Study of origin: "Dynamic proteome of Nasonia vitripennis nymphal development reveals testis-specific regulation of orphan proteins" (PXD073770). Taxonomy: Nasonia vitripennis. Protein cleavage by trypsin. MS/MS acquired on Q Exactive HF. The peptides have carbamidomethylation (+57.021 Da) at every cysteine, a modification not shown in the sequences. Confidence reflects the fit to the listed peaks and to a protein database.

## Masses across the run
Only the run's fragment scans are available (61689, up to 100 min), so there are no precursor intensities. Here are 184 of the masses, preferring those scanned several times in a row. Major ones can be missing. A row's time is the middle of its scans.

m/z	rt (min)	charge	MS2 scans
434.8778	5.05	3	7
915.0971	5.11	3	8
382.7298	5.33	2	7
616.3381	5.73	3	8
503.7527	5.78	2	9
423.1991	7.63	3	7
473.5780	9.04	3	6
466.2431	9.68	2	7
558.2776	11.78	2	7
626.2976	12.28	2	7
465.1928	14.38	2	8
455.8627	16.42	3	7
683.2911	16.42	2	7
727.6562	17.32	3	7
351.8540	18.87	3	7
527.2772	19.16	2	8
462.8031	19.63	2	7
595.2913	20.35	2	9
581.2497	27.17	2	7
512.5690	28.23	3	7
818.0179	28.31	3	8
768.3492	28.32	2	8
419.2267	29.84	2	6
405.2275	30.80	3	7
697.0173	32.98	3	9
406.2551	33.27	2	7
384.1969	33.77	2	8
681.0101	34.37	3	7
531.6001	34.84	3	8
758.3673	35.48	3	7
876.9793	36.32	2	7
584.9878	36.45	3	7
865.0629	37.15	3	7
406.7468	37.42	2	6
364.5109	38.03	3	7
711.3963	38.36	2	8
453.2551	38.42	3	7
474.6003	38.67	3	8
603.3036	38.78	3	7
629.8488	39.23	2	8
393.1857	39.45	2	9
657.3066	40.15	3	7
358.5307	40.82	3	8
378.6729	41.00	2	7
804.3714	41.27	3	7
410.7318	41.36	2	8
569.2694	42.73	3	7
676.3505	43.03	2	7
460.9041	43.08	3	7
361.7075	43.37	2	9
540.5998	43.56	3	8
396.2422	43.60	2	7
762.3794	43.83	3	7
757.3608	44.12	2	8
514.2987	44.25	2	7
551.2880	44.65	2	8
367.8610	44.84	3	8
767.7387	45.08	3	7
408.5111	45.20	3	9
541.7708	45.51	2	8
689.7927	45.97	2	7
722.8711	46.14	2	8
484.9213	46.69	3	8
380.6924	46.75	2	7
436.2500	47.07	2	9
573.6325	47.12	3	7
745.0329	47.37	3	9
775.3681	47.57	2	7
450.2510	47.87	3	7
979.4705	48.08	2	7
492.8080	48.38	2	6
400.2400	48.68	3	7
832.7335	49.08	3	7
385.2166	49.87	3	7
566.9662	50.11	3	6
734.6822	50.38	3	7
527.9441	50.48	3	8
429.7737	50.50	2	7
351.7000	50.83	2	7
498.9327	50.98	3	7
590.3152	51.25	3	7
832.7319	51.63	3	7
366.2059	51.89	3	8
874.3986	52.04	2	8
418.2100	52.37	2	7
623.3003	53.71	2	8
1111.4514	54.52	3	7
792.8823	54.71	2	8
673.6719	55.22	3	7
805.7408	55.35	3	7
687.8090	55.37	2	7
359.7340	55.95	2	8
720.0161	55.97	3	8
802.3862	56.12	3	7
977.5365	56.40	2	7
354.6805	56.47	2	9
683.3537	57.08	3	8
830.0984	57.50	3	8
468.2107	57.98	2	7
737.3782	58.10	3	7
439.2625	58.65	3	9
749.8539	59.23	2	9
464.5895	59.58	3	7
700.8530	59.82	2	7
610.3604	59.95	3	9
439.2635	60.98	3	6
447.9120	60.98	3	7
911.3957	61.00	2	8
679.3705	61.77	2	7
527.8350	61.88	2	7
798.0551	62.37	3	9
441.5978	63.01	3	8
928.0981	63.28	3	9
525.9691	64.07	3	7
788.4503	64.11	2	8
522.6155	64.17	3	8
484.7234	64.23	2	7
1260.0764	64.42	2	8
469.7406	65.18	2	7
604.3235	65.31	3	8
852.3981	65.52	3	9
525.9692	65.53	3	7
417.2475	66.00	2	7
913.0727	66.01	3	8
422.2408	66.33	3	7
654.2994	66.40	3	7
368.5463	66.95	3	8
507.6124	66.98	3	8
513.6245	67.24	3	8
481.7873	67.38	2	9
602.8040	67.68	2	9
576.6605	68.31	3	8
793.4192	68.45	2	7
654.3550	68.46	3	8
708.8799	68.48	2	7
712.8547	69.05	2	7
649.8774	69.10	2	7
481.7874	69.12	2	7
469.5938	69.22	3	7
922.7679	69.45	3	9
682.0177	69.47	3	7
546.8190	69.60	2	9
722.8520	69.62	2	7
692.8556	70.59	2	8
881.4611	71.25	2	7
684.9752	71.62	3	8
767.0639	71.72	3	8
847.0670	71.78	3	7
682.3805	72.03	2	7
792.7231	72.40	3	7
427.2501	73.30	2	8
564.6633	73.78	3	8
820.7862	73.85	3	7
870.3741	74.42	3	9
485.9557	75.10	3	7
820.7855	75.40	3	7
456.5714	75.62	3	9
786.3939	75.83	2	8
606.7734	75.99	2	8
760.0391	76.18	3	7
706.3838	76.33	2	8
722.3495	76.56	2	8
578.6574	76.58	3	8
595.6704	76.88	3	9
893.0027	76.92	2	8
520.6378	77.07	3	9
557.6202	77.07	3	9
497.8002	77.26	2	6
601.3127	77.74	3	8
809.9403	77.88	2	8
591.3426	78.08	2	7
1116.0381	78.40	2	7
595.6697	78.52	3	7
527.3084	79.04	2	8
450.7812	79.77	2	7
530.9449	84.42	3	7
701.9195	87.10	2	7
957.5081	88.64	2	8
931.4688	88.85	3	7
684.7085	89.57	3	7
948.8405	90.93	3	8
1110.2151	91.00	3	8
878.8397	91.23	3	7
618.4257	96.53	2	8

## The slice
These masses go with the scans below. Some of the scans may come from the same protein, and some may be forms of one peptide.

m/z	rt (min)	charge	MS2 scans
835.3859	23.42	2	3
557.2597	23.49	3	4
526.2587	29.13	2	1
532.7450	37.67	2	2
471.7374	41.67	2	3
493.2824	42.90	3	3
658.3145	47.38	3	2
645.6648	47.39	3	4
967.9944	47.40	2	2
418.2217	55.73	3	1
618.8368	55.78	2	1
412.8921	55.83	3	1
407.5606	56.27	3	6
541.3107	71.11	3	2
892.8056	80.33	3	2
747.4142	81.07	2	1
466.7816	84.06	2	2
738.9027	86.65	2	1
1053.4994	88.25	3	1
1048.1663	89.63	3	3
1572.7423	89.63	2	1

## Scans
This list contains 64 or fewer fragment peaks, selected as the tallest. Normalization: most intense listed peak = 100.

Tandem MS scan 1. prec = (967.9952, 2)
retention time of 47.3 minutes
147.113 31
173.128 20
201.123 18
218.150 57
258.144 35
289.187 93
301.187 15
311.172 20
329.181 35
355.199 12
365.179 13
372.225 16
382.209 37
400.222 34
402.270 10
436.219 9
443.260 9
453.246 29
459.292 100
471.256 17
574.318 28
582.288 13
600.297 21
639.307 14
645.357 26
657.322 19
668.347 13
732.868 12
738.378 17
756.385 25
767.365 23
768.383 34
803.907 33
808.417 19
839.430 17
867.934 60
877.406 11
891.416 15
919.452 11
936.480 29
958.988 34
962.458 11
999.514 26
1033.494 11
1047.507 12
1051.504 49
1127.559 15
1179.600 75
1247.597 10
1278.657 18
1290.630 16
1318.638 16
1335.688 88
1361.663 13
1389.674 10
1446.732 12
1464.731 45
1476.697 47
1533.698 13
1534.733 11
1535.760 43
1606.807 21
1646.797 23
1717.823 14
Peptide call: SLGAAAEGVKDQYADGIAAK
ID confidence: firm
From: Glycine N-methyltransferase (A0A7M6UCS4)
Annotated peaks: y5 (459.292); y3 (289.187); y13 (1335.688); y11 (1179.600); y18++ (867.934); y2 (218.150); y10 (1051.504); b15 (1476.697); y14 (1464.731); y15 (1535.760); b5-H2O (382.209); b4 (329.181); b3 (258.144); precursor-H2O++ (958.988); b5 (400.222); y15++ (768.383); y16++ (803.907); y1 (147.113); b6-H2O (453.246); y9 (936.480); y6 (574.318); b11 (999.514); y7 (645.357); b9 (756.385); b16++ (767.365); b17 (1646.797); y16 (1606.807); b7 (600.297); a2 (173.128); b4-H2O (311.172); b8 (657.322); y8 (808.417); b2 (201.123); y12 (1278.657); b9-H2O (738.378); y17++ (839.430); b6 (471.256); a5 (372.225); b13 (1290.630); a4 (301.187); b12 (1127.559); b18 (1717.823); b8-H2O (639.307); b14 (1361.663); b7-H2O (582.288); y13++ (668.347); y14-H2O (1446.732); y14++ (732.868); y10-H2O (1033.494); y9-NH3 (919.452); y4 (402.270); a6 (443.260)

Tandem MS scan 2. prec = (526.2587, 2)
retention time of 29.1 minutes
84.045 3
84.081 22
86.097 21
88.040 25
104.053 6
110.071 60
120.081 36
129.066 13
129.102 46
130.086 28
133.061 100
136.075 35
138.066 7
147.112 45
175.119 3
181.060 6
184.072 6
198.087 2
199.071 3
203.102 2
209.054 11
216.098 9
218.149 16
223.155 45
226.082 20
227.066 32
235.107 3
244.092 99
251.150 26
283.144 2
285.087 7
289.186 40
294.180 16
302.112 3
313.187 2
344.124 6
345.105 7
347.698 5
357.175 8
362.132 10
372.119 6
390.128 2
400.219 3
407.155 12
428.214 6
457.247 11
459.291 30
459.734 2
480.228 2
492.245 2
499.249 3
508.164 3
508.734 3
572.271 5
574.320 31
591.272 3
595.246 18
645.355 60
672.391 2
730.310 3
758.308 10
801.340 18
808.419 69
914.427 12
Compared with scan 1, the neutral mass is about 883.47 Da lighter. The peaks in common include scan 1's y1, y2, y3, y5, y6, y7 and y8. Shifted by that mass: that scan's b12 to 244.092 (b2 here), b13 to 407.155 (b3 here).
Peptide call: DQYADGIAAK
ID confidence: firm
From: Glycine N-methyltransferase (A0A7M6UCS4)
Annotated peaks: b2 (244.092); y8 (808.419); y7 (645.355); y1-H2O (129.102); y1 (147.112); y3 (289.186); immonium Y (136.075); b2-NH3 (227.066); y6 (574.320); y5 (459.291); y1-NH3 (130.086); a1 (88.040); immonium K-NH3 (84.081); immonium L/I (86.097); b2-H2O (226.082); y2 (218.149); b3 (407.155); a2 (216.098); int. ADGI (357.175); immonium Q-NH3 (84.045); int. YA (235.107); y9-H2O++ (459.734); b3-NH3 (390.128); int. GIAA (313.187)
Apparently also in the isolation window: HINDDYFK, 2+, precursor 526.24. Ions: b2 (251.150); y2 (294.180); y4 (572.271); b5 (595.246); b6 (758.308); y6 (801.340); y7 (914.427)

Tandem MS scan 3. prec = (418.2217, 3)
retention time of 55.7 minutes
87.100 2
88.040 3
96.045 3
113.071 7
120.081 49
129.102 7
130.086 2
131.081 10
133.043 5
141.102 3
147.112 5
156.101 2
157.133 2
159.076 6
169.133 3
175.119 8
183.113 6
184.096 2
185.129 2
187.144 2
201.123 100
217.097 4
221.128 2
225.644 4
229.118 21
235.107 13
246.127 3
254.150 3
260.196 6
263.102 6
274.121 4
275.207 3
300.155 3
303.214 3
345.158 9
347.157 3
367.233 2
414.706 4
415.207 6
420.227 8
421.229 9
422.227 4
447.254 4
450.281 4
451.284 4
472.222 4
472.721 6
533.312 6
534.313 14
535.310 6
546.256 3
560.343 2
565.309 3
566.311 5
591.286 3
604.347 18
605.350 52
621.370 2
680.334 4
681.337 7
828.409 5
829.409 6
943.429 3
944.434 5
Peptide call: VW(diox)EVFIGDKK
ID confidence: speculative
From: Glycine N-methyltransferase (A0A7M6UCS4), if the peptide is right
Annotated peaks: immonium F (120.081); y1-H2O (129.102); y1 (147.112); y4 (447.254); immonium D (88.040); y2 (275.207); b4 (546.256); y1-NH3 (130.086); y5 (560.343)

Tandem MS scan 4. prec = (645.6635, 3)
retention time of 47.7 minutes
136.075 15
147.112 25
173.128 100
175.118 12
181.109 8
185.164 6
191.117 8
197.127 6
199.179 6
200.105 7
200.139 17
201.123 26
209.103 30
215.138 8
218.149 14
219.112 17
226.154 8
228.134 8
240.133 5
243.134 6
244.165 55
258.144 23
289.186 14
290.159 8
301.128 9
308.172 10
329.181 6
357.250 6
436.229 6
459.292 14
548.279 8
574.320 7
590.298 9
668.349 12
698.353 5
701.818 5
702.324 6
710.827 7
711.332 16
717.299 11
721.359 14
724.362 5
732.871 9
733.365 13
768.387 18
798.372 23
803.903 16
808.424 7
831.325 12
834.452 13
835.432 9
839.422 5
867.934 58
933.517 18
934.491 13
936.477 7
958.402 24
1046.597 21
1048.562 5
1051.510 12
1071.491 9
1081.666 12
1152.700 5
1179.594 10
The same neutral mass as scan 1, at another charge and at about the same time. Recurring here: scan 1's y10, y11, y13++, y14++, y15++, y16++, y17++ and y18++.
Peptide call: SLGAAAEGVKDQYADGIAAK
ID confidence: firm
From: Glycine N-methyltransferase (A0A7M6UCS4)
Annotated peaks: a2 (173.128); y18++ (867.934); b2 (201.123); y1 (147.112); b3 (258.144); y15++ (768.387); y2-H2O (200.139); y16++ (803.903); immonium Y (136.075); y2 (218.149); y5 (459.292); y3 (289.186); y10 (1051.510); y13++ (668.349); y11 (1179.594); y14++ (732.871); y11++ (590.298); y8 (808.424); y9 (936.477); y6 (574.320); b4 (329.181); b3-H2O (240.133); y17++ (839.422); y14-NH3++ (724.362)

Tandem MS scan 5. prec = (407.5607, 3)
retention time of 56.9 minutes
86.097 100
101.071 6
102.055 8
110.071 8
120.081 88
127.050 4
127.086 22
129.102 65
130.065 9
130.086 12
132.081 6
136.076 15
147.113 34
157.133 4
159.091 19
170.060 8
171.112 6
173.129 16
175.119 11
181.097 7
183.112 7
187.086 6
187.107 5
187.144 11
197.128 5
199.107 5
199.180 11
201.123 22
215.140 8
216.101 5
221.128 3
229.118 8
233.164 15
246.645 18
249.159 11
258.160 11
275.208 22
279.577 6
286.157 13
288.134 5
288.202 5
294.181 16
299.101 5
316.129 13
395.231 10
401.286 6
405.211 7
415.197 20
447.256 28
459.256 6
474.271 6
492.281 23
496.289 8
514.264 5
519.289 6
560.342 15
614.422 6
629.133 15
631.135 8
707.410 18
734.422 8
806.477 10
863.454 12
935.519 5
Peptide call: VWEVFIGDKK
ID confidence: firm
From: Glycine N-methyltransferase (A0A7M6UCS4)
Annotated peaks: immonium L/I (86.097); immonium F (120.081); y1-H2O (129.102); y1 (147.113); y4 (447.256); y2 (275.208); int. EV-CO (201.123); b3 (415.197); immonium W (159.091); y6 (707.410); y5 (560.342); int. WE (316.129); b2 (286.157); y1-NH3 (130.086); a2 (258.160); y7-NH3++ (395.231); y7 (806.477); int. EV (229.118); immonium E (102.055); y8-H2O++ (459.256); int. IG (171.112); int. WE-CO (288.134); b4 (514.264); y3-NH3++ (187.107); y8 (935.519)

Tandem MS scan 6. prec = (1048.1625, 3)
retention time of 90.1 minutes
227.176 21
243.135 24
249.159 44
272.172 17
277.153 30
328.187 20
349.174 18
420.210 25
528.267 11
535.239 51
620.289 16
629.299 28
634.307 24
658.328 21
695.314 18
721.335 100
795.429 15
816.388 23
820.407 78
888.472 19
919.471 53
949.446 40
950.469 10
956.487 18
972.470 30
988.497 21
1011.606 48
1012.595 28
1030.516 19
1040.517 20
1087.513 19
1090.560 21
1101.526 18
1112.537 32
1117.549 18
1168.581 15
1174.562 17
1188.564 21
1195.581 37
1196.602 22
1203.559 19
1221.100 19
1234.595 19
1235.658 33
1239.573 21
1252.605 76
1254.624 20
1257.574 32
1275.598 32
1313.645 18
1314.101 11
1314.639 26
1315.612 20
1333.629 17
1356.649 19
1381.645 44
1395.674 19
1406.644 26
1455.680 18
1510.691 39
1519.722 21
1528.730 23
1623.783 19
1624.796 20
Peptide call: VLDVACGTGVDSTMLLEEGFEVVSVDASDK
ID confidence: firm
From: Glycine N-methyltransferase (A0A7M6UCS4)
Annotated peaks: y7 (721.335); y8 (820.407); y12 (1252.605); y9 (919.471); y5 (535.239); y13 (1381.645); y14 (1510.691); y11 (1195.581); b13 (1275.598); b13-H2O (1257.574); b10 (972.470); b14 (1406.644); y4 (420.210); int. LE (243.135); y6 (634.307); b8 (816.388); b6 (658.328); int. LL (227.176); b15 (1519.722); y15 M+1 (1624.796); b3 (328.187); b11 (1087.513); y12-H2O (1234.595); y15 (1623.783); y10-H2O (1030.516); y3 (349.174); b12 (1174.562); y25-H2O++ (1314.101)

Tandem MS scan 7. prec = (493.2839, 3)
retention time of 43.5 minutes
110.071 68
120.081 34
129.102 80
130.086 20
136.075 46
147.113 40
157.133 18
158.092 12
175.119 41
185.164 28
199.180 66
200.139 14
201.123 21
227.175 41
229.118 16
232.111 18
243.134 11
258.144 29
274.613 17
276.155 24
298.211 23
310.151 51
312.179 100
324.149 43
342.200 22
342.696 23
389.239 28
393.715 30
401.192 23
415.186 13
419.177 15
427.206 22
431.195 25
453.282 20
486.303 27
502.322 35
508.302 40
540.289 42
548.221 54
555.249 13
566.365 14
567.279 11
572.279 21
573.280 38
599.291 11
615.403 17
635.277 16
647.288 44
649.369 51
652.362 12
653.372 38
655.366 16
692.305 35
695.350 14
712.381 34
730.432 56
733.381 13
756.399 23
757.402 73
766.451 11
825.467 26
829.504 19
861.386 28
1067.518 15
Peptide call: CVKPGGLLLIDHR
ID confidence: firm
From: Glycine N-methyltransferase (A0A7M6UCS4)
Annotated peaks: y2 (312.179); immonium H (110.071); y4 (540.289); y1 (175.119); y5 (653.372); b7 (712.381); b8 (825.467); int. LID (342.200); y3 (427.206); a2 (232.111); b7-NH3 (695.350); y1-NH3 (158.092); b12++ (652.362); b4++ (243.134); y6 (766.451); b6 (599.291)

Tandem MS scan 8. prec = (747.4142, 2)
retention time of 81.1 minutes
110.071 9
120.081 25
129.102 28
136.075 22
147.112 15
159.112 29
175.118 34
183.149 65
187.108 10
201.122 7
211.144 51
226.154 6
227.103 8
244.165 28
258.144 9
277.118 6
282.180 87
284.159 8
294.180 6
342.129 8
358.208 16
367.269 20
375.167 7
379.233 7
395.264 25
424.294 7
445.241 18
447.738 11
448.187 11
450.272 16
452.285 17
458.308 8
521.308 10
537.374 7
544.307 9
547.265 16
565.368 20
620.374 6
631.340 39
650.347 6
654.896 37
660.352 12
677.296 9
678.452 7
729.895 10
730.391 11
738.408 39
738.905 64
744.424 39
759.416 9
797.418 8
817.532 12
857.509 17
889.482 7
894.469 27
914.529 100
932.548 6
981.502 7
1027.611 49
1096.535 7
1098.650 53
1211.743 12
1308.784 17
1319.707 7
Peptide call: QNYRDFLVGLLR
ID confidence: good
From: Glycine N-methyltransferase (A0A7M6UCS4)
Annotated peaks: y8-H2O (914.529); precursor-NH3++ (738.905); precursor-H2O++ (738.408); y1 (175.118); immonium F (120.081); immonium Y (136.075); b9++ (547.265); b11++ (660.352); y7 (817.532); b5 (677.296); y4 (458.308); b11 (1319.707); y8 (932.548)
Apparently also in the isolation window: SVPLALGLISVSNPK, 2+, precursor 747.95. Ions: y1 (147.112); b2 (187.108); y2 (244.165); b3 (284.159); y3 (358.208); y4 (445.241); y5 (544.307); y6 (631.340); y7 (744.424); y8 (857.509); y10 (1027.611); y11 (1098.650); y13 (1308.784)

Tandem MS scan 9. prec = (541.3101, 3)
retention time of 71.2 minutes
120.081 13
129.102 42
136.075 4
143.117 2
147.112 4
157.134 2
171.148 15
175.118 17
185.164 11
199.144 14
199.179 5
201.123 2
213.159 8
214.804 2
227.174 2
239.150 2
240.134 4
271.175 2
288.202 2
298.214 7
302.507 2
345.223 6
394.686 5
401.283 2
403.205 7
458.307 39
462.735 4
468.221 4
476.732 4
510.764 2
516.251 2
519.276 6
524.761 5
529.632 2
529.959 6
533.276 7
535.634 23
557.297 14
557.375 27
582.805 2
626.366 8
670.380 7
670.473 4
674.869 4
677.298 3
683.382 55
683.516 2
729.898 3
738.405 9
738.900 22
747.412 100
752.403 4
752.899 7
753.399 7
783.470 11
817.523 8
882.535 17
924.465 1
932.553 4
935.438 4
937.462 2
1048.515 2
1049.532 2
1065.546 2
Relative to scan 8, this peptide measures about 128.09 Da heavier. Shared peaks include that scan's y1, y4, y7 and y8.
Peptide call: KQNYRDFLVGLLR
ID confidence: firm
From: Glycine N-methyltransferase (A0A7M6UCS4)
Annotated peaks: y12++ (747.412); y11++ (683.382); y4 (458.307); y5 (557.375); precursor-NH3+++ (535.634); y12-NH3++ (738.900); y1 (175.118); b2-H2O++ (120.081); int. LV-CO (185.164); y12-H2O++ (738.405); int. LV (213.159); y10++ (626.366); y7 (817.523); b8++ (533.276); b6++ (403.205); b8-NH3++ (524.761); b6-NH3++ (394.686); int. LL-CO (199.179); immonium Y (136.075); b2-NH3 (240.134); b7++ (476.732); y11-NH3++ (674.869); y8 (932.553); b7-NH3 (935.438); b7-NH3++ (468.221); b8-NH3 (1048.515); b2-H2O (239.150); y2-NH3 (271.175); b9++ (582.805); y3 (401.283); b4-H2O (516.251); b8 (1065.546); y2 (288.202); int. LL (227.174)
Apparently also in the isolation window: VVVLLPDGIR, 2+, precursor 540.84. Ions: b2 (199.144); b3 (298.214); y3 (345.223); y7 (783.470); y8 (882.535)

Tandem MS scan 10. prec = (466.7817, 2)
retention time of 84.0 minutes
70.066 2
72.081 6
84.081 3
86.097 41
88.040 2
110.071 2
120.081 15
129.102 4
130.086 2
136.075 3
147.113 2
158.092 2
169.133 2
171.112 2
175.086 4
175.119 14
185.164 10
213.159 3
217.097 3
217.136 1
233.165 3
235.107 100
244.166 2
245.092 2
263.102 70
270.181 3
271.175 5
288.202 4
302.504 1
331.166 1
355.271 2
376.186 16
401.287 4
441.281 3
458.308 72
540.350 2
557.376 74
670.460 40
Relative to scan 9, this peptide measures about 689.36 Da lighter. The peaks in common include that scan's y1, y2, y3, y4 and y5. Shifted by that mass: that scan's b8 to 376.186 (b3 here).
Peptide call: DFLVGLLR
ID confidence: firm
From: Glycine N-methyltransferase (A0A7M6UCS4)
Annotated peaks: a2 (235.107); y5 (557.376); y4 (458.308); b2 (263.102); immonium L/I (86.097); y6 (670.460); b3 (376.186); immonium F (120.081); y1 (175.119); int. LV-CO (185.164); immonium V (72.081); y2-NH3 (271.175); y3 (401.287); y2 (288.202); int. LV (213.159); y4-NH3 (441.281); int. LVG (270.181); y5-NH3 (540.350); int. GL (171.112); b2-H2O (245.092); y1-NH3 (158.092); a1 (88.040)

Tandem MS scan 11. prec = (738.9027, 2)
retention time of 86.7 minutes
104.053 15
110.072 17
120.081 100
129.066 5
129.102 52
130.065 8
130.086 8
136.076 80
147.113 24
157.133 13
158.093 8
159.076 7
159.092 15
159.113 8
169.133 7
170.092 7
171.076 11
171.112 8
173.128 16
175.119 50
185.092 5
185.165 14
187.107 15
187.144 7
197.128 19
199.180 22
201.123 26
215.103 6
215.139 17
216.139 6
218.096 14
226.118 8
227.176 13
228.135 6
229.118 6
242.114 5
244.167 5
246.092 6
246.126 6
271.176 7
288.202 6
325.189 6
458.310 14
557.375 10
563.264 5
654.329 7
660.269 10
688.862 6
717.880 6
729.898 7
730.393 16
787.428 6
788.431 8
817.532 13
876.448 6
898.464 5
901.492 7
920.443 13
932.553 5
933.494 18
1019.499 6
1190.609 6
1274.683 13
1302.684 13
Against scan 8, the neutral mass is about 17.02 Da lighter. Recurring here: that scan's y1, y4, y7 and y8. Moved by the same mass: that scan's b5 to 660.269, b11 to 1302.684.
Peptide call: (pyro)-QNYRDFLVGLLR
ID confidence: firm
From: Glycine N-methyltransferase (A0A7M6UCS4)
Annotated peaks: immonium F (120.081); immonium Y (136.076); y1 (175.119); int. LL-CO (199.180); precursor-NH3++ (730.393); y4 (458.310); a11 (1274.683); b7 (920.443); y7 (817.532); b11 (1302.684); int. LL (227.176); b5 (660.269); y5 (557.375); y1-NH3 (158.093); int. GL (171.112); y2-NH3 (271.176); precursor-H2O++ (729.898); b8 (1019.499); y2 (288.202); y8 (932.553)

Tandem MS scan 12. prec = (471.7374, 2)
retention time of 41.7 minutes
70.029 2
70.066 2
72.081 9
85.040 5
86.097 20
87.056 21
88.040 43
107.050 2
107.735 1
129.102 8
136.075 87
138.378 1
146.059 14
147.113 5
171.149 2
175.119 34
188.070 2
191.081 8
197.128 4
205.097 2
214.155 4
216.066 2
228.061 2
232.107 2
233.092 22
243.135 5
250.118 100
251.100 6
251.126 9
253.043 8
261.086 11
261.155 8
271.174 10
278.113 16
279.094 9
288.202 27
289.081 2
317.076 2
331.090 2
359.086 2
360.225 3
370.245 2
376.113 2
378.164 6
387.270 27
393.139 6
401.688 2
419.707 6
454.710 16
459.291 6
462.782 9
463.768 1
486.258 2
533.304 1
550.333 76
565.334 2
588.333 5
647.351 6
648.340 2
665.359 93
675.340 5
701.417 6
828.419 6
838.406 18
Peptide call: NYDYVIR
ID confidence: firm
From: Glycine N-methyltransferase (A0A7M6UCS4)
Annotated peaks: a2 (250.118); y5 (665.359); immonium Y (136.075); y4 (550.333); immonium D (88.040); y1 (175.119); y2 (288.202); y3 (387.270); a1 (87.056); immonium L/I (86.097); b2 (278.113); b2-NH3 (261.086); y2-NH3 (271.174); immonium V (72.081); y5-H2O (647.351); y6 (828.419); b3 (393.139); int. DYV (378.164); y3-NH3 (370.245); b3-NH3 (376.113); y4-NH3 (533.304)

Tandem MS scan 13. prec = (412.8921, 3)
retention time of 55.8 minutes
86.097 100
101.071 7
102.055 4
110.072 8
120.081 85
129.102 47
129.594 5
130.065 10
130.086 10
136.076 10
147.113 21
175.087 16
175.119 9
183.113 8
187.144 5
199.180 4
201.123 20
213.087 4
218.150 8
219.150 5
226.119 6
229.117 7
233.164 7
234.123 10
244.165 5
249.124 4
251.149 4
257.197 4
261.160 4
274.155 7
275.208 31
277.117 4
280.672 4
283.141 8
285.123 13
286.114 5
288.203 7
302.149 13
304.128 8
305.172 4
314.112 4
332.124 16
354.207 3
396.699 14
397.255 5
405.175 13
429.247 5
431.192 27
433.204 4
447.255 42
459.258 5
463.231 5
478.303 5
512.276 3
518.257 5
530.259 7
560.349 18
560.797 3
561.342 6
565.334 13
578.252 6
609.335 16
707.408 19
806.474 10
Relative to scan 5, the neutral mass is about 15.99 Da heavier. Recurring here: scan 5's y1, y2, y4, y6 and y7. Moved by the same mass: that scan's b2 to 302.149, b3 to 431.192, b4 to 530.259.
Peptide call: VW(ox)EVFIGDKK
ID confidence: fair
From: Glycine N-methyltransferase (A0A7M6UCS4), if the peptide is right
Annotated peaks: immonium L/I (86.097); immonium F (120.081); y1-H2O (129.102); y4 (447.255); y2 (275.208); b3 (431.192); y1 (147.113); int. EV-CO (201.123); y6 (707.408); int. W(ox)E (332.124); b2 (302.149); y7 (806.474); y1-NH3 (130.086); int. W(ox)E-CO (304.128); int. EV (229.117); a2 (274.155); b4 (530.259); int. FI-CO (233.164); y2-NH3++ (129.594); y4-H2O (429.247); y8-H2O++ (459.258); int. W(ox)E-H2O (314.112); y5++ (280.672); immonium E (102.055); y2-H2O (257.197); int. FI (261.160); y6++ (354.207)

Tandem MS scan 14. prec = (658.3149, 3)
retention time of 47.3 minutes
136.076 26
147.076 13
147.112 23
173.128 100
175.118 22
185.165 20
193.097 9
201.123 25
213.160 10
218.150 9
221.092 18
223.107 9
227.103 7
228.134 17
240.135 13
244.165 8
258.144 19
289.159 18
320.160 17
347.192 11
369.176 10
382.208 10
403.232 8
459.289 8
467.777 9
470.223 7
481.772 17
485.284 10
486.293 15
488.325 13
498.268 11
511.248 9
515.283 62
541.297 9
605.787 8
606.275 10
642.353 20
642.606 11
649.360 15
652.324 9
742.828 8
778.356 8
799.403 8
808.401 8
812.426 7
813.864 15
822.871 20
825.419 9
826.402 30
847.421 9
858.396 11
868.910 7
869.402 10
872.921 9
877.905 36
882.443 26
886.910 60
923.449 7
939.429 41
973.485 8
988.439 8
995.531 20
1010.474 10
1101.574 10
Peptide call: SLGAAAEGVKDQYADGIAAK, carrying a calcium ion in place of two protons (+37.947 Da) at an undetermined site
ID confidence: tentative
From: Glycine N-methyltransferase (A0A7M6UCS4), if the peptide is right
Annotated peaks: a2 (173.128); y18++ (886.910); y18-H2O++ (877.905); immonium Y (136.076); b2 (201.123); y1 (147.112); y16++ (822.871); b3 (258.144); y16-H2O++ (813.864); b3-H2O (240.135); y17++ (858.396); b5-H2O (382.208); b18-H2O++ (869.402); y2 (218.150); y5 (459.289); y15-H2O++ (778.356); y14-H2O++ (742.828)

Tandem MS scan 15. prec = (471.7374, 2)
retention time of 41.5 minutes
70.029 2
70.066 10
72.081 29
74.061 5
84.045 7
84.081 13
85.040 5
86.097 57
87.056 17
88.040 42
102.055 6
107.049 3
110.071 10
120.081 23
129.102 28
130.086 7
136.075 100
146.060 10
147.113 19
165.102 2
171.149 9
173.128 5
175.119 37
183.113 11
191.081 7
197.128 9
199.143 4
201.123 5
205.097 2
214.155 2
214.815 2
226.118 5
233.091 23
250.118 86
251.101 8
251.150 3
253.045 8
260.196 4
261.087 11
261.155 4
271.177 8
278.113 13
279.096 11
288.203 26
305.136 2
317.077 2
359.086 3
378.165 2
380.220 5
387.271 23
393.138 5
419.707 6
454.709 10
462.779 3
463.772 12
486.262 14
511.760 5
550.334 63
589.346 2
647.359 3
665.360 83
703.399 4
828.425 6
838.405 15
The same precursor as scan 12 and at about the same time. The peaks in common include scan 12's b2, b3, y1, y2, y3, y4, y5 and y6.
Peptide call: NYDYVIR
ID confidence: firm
From: Glycine N-methyltransferase (A0A7M6UCS4)
Annotated peaks: immonium Y (136.075); a2 (250.118); y5 (665.360); y4 (550.334); immonium L/I (86.097); immonium D (88.040); y1 (175.119); immonium V (72.081); y2 (288.203); y3 (387.271); a1 (87.056); b2 (278.113); int. YD (279.096); b2-NH3 (261.087); y2-NH3 (271.177); int. YD-CO (251.101); y6 (828.425); b3 (393.138); int. DYV (378.165)

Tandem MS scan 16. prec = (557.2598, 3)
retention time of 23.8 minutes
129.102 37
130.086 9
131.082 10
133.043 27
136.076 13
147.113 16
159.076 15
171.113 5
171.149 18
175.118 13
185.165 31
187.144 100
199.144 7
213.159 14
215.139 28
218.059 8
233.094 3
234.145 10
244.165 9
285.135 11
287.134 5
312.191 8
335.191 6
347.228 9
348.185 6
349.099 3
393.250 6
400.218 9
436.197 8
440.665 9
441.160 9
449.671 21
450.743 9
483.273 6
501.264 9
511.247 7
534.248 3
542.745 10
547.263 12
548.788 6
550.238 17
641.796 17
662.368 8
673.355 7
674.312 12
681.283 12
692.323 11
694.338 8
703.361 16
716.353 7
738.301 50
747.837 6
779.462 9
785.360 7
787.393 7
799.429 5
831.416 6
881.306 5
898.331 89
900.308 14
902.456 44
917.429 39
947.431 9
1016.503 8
Peptide call: TGQTPTHCIYYNSK
ID confidence: firm
From: Glycine N-methyltransferase (A0A7M6UCS4)
Annotated peaks: y1-H2O (129.102); immonium C(cam) (133.043); y10++ (641.796); y1 (147.113); b2 (159.076); immonium Y (136.076); y5 (674.312); y11++ (692.323); y2 (234.145); y8++ (542.745); a2 (131.082); y7 (947.431); y1-NH3 (130.086); y6 (787.393); y4 (511.247); y12-NH3++ (747.837); y3 (348.185); b3 (287.134)
Apparently also in the isolation window: TLCGMNTCR, 2+, precursor 556.74. Ions: y1 (175.118); b2 (215.139); y3 (436.197); y4 (550.238); y5 (681.283); y6 (738.301); y7 (898.331)

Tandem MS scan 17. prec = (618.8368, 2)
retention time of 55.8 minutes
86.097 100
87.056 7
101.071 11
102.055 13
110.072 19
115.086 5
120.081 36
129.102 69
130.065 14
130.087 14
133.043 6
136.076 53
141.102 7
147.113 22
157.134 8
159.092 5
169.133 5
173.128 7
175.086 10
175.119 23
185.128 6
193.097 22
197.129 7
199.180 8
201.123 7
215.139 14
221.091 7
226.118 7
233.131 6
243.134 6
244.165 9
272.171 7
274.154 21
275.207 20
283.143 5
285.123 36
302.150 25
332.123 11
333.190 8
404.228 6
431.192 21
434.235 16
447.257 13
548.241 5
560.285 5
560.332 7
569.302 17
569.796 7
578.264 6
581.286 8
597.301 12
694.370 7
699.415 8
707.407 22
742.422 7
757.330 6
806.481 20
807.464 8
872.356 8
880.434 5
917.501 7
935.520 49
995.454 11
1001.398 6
Against scan 5, this peptide measures about 16.00 Da heavier. Recurring here: scan 5's y1, y2, y4, y6, y7 and y8. Shifted by that mass: scan 5's b2 to 302.150, b3 to 431.192.
Peptide call: VW(ox)EVFIGDKK
ID confidence: good
From: Glycine N-methyltransferase (A0A7M6UCS4)
Annotated peaks: immonium L/I (86.097); y1-H2O (129.102); y8 (935.520); immonium F (120.081); b2 (302.150); y1 (147.113); y6 (707.407); b3 (431.192); a2 (274.154); y7 (806.481); y2 (275.207); y9++ (569.302); y1-NH3 (130.087); y4 (447.257); immonium E (102.055); int. W(ox)E (332.123); y8-H2O (917.501); int. W(ox)EVF (578.264); immonium W (159.092)

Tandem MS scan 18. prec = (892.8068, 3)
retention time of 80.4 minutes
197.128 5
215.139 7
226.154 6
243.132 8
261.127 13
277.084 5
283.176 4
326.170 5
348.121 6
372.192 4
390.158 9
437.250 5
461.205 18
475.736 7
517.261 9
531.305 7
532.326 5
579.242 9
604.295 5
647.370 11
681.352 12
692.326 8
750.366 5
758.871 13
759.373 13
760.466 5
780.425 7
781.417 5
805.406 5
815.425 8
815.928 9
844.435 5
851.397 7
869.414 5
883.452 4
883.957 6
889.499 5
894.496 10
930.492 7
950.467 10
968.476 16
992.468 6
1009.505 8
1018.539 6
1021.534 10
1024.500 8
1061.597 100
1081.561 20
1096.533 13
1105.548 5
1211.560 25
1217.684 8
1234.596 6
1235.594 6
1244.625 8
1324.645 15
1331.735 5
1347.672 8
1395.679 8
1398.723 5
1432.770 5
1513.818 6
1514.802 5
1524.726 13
Peptide call: HTQSINTSVLYTNGVPALVTLEYR
ID confidence: good
From: Glycine N-methyltransferase (A0A7M6UCS4)
Annotated peaks: y9 (1061.597); b10 (1081.561); b9 (968.476); b14++ M+1 (759.373); b14++ (758.871); y5 (681.352); b9-H2O (950.467); b11 (1244.625); y11 (1217.684); y6 (780.425); y9++ (531.305); b8-H2O (851.397); b9-H2O++ (475.736); b17-H2O++ M+1 (883.957); y12 (1331.735); y13 (1432.770); b8 (869.414); b14-NH3++ (750.366); b17-H2O++ (883.452)
Apparently also in the isolation window: IM(ox)EAIDSGFIIDEMGK, 2+, precursor 892.92. Ions: b2 (261.127); b4 (461.205); y5 (579.242); y6 (692.326); y7 (805.406); y9 (1009.505); y10 (1096.533); y11 (1211.560); y12 (1324.645); y13 (1395.679); y14 (1524.726)

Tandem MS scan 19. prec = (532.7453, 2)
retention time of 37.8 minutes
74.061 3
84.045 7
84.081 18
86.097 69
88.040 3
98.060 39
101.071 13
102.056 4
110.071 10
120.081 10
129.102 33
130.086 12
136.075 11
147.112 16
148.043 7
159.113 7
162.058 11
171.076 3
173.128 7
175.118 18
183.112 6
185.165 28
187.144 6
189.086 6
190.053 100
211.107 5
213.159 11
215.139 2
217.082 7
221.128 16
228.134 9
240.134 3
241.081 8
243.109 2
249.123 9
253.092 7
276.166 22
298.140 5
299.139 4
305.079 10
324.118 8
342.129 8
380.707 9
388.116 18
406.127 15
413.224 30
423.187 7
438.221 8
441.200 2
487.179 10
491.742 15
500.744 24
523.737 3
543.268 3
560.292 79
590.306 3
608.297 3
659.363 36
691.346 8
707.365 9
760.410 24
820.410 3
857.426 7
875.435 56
Peptide call: (ac)-M(ox)DTVFHTR
ID confidence: firm
From: Glycine N-methyltransferase (A0A7M6UCS4)
Annotated peaks: b1 (190.053); y4 (560.292); y7 (875.435); y5 (659.363); y3 (413.224); precursor-CH4SO++ (500.744); y6 (760.410); y2 (276.166); b3-H2O (388.116); y1 (175.118); b3 (406.127); a1 (162.058); immonium F (120.081); immonium H (110.071); b2 (305.079); y6++ (380.707); y7++ (438.221); b3-CH4SO (342.129); b2-CH4SO (241.081); y7-H2O (857.426); int. DT (217.082); int. DT-CO (189.086); precursor-H2O++ (523.737); immonium D (88.040); y4-NH3 (543.268); immonium T (74.061); b4-CH4SO (441.200)

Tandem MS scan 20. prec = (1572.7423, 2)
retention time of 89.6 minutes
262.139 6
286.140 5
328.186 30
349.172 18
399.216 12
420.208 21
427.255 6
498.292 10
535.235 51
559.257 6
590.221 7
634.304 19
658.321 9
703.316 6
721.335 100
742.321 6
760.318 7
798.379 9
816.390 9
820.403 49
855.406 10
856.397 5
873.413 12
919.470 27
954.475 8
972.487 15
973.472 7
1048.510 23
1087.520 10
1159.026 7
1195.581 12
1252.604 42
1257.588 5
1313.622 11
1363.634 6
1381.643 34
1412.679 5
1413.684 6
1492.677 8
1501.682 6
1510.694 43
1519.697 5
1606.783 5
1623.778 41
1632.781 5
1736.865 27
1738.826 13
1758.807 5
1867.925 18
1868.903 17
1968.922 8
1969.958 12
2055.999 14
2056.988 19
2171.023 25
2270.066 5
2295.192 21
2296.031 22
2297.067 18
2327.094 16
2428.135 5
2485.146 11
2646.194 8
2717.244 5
Peptide call: VLDVACGTGVDSTMLLEEGFEVVSVDASDK at M+2
ID confidence: firm
From: Glycine N-methyltransferase (A0A7M6UCS4)
Annotated peaks: y7 (721.335); y5 (535.235); y8 (820.403); y14 (1510.694); y12 (1252.604); y15 (1623.778); y13 (1381.643); b3 (328.186); y9 (919.470); y16 (1736.865); y10 (1048.510); y4 (420.208); y6 (634.304); y3 (349.172); y22 (2327.094); b10 (972.487); b9 (873.413); y11 (1195.581); y24 (2485.146); b5 (498.292); b9-H2O (855.406); b6 (658.321); b8-H2O (798.379); b8 (816.390); b10-H2O (954.475); y14-H2O (1492.677); y13-H2O (1363.634); y2 (262.139); b4 (427.255); b15 (1519.697); b16 (1632.781); int. DVA (286.140); b13-H2O (1257.588); y21 (2270.066); y23 (2428.135)

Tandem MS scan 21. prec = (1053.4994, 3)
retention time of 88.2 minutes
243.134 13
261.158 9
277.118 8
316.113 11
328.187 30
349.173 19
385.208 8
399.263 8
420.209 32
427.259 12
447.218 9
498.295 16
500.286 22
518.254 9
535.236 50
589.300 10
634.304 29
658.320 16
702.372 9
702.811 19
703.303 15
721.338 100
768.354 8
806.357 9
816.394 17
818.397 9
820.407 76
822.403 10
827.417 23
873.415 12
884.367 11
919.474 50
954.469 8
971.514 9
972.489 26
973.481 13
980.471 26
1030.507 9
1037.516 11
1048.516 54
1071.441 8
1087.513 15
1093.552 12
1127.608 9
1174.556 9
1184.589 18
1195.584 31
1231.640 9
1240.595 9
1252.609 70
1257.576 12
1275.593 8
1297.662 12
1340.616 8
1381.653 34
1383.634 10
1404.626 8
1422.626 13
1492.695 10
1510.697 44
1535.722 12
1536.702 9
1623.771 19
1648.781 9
Against scan 6, the neutral mass is about 16.01 Da heavier. Shared peaks include that scan's y7, y8, y9, y11, y12, y13, y14 and y15. Moved by the same mass: scan 6's b14 to 1422.626, b15 to 1535.722.
Peptide call: VLDVACGTGVDSTM(ox)LLEEGFEVVSVDASDK
ID confidence: firm
From: Glycine N-methyltransferase (A0A7M6UCS4)
Annotated peaks: y7 (721.338); y8 (820.407); y12 (1252.609); y10 (1048.516); y5 (535.236); y9 (919.474); y14 (1510.697); y13 (1381.653); y4 (420.209); y11 (1195.584); b3 (328.187); y6 (634.304); b10 (972.489); y3 (349.173); y15 (1623.771); b8 (816.394); b6 (658.320); b5 (498.295); b11 (1087.513); int. LE (243.134); b14 (1422.626); b15 (1535.722); b9 (873.415); b13-H2O (1257.576); b4 (427.259); int. EEG (316.113); y14-H2O (1492.695); y10-H2O (1030.507); b12 (1174.556); b16 (1648.781); int. FE (277.118); b14-H2O (1404.626); b10-H2O (954.469); a4 (399.263); b13 (1275.593)

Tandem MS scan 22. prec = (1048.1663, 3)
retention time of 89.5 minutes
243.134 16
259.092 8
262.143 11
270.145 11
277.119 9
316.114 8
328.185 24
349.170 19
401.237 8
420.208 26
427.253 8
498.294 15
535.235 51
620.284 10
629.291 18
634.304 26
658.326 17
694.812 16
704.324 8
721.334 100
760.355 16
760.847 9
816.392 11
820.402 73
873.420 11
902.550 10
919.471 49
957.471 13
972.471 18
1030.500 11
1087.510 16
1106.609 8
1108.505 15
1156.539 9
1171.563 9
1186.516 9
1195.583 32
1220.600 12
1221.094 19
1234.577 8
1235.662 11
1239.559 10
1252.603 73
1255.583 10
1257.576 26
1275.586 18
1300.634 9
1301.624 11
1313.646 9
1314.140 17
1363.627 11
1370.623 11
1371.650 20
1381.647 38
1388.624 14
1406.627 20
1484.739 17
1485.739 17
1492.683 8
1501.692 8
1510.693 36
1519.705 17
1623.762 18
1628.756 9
Same precursor as scan 6. The peaks in common include that scan's y7, y8, y9, y11, y12, y13, y14 and y15.
Peptide call: VLDVACGTGVDSTMLLEEGFEVVSVDASDK
ID confidence: firm
From: Glycine N-methyltransferase (A0A7M6UCS4)
Annotated peaks: y7 (721.334); y12 (1252.603); y8 (820.402); y5 (535.235); y9 (919.471); y13 (1381.647); y14 (1510.693); y11 (1195.583); b13-H2O (1257.576); y6 (634.304); y4 (420.208); b3 (328.185); b14 (1406.627); y3 (349.170); b10 (972.471); y15 (1623.762); b13 (1275.586); b15 (1519.705); b6 (658.326); b11 (1087.510); int. LE (243.134); b5 (498.294); b14-H2O (1388.624); b8 (816.392); b9 (873.420); y2 (262.143); y10-H2O (1030.500); y13-H2O (1363.627); int. FE (277.119); b12-H2O (1156.539); int. EEG (316.114); b4 (427.253); int. EE (259.092); y14-H2O (1492.683); y12-H2O (1234.577); b15-H2O (1501.692)

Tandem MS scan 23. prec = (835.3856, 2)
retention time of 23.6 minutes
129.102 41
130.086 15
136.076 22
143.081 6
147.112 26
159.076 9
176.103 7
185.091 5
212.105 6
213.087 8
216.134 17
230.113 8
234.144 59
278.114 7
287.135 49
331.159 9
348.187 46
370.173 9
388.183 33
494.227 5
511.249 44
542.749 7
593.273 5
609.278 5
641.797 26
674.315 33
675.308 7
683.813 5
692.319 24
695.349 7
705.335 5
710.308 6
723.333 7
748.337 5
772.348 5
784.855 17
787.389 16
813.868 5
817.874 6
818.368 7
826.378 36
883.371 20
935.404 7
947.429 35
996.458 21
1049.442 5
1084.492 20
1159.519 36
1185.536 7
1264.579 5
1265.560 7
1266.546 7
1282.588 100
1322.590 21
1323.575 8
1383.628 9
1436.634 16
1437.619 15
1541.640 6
Same neutral mass as scan 16, in a different charge state and at about the same time. The peaks in common include that scan's y3, y4, y5, y6, y7, y8++, y10++ and y11++.
Peptide call: TGQTPTHCIYYNSK
ID confidence: firm
From: Glycine N-methyltransferase (A0A7M6UCS4)
Annotated peaks: y10 (1282.588); y2 (234.144); b3 (287.135); y3 (348.187); y4 (511.249); y1-H2O (129.102); b10 (1159.519); precursor-H2O++ (826.378); y7 (947.429); y5 (674.315); b4 (388.183); y1 (147.112); y10++ (641.797); y11++ (692.319); immonium Y (136.076); b11 (1322.590); b9 (996.458); y8 (1084.492); b8 (883.371); y2-H2O (216.134); y13++ (784.855); b12 (1436.634); y6 (787.389); y1-NH3 (130.086); y3-NH3 (331.159); b2 (159.076); b4-H2O (370.173); y11 (1383.628); int. QT (230.113); y8++ (542.749); y10-NH3 (1265.560); y9 (1185.536); a7 (695.349); int. YN (278.114); b7 (723.333); int. QT-H2O (212.105); b12-NH3++ (710.308); y4-NH3 (494.227); int. PTHCIY (772.348); y9++ (593.273); int. PTHCI (609.278); y10-H2O (1264.579); b7-H2O (705.335); y11-NH3++ (683.813)

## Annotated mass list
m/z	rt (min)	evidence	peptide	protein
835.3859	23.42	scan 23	TGQTPTHCIYYNSK	Glycine N-methyltransferase (A0A7M6UCS4)
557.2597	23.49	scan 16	TGQTPTHCIYYNSK	Glycine N-methyltransferase (A0A7M6UCS4)
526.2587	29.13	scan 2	DQYADGIAAK	Glycine N-methyltransferase (A0A7M6UCS4)
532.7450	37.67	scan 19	(ac)-M(ox)DTVFHTR	Glycine N-methyltransferase (A0A7M6UCS4)
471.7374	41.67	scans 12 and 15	NYDYVIR	Glycine N-methyltransferase (A0A7M6UCS4)
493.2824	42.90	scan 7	CVKPGGLLLIDHR	Glycine N-methyltransferase (A0A7M6UCS4)
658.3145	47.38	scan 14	SLGAAAEGVKDQYADGIAAK, carrying a calcium ion in place of two protons (+37.947 Da) at an undetermined site (only a guess)	Glycine N-methyltransferase (A0A7M6UCS4), if the peptide is right
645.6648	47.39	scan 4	SLGAAAEGVKDQYADGIAAK	Glycine N-methyltransferase (A0A7M6UCS4)
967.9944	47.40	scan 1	SLGAAAEGVKDQYADGIAAK	Glycine N-methyltransferase (A0A7M6UCS4)
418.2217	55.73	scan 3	VW(diox)EVFIGDKK (only a guess)	Glycine N-methyltransferase (A0A7M6UCS4), if the peptide is right
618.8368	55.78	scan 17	VW(ox)EVFIGDKK	Glycine N-methyltransferase (A0A7M6UCS4)
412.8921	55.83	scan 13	VW(ox)EVFIGDKK (uncertain)	Glycine N-methyltransferase (A0A7M6UCS4), if the peptide is right
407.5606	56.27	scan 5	VWEVFIGDKK	Glycine N-methyltransferase (A0A7M6UCS4)
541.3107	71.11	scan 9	KQNYRDFLVGLLR	Glycine N-methyltransferase (A0A7M6UCS4)
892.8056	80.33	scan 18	HTQSINTSVLYTNGVPALVTLEYR	Glycine N-methyltransferase (A0A7M6UCS4)
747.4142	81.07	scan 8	QNYRDFLVGLLR	Glycine N-methyltransferase (A0A7M6UCS4)
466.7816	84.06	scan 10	DFLVGLLR	Glycine N-methyltransferase (A0A7M6UCS4)
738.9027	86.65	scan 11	(pyro)-QNYRDFLVGLLR	Glycine N-methyltransferase (A0A7M6UCS4)
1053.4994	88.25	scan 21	VLDVACGTGVDSTM(ox)LLEEGFEVVSVDASDK	Glycine N-methyltransferase (A0A7M6UCS4)
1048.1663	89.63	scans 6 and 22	VLDVACGTGVDSTMLLEEGFEVVSVDASDK	Glycine N-methyltransferase (A0A7M6UCS4)
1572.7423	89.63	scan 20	VLDVACGTGVDSTMLLEEGFEVVSVDASDK at M+2	Glycine N-methyltransferase (A0A7M6UCS4)

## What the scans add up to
- Scans 1, 2, 4, 5, 6, 7, 8, 9, 10, 11, 12, 15, 16, 17, 18, 19, 20, 21, 22 and 23: 12 peptides of Glycine N-methyltransferase (A0A7M6UCS4). These scans cover residues 1-38, 41-53, 60-89 and 165-222 of its 294 residues. Scans 3, 13 and 14 may belong here too.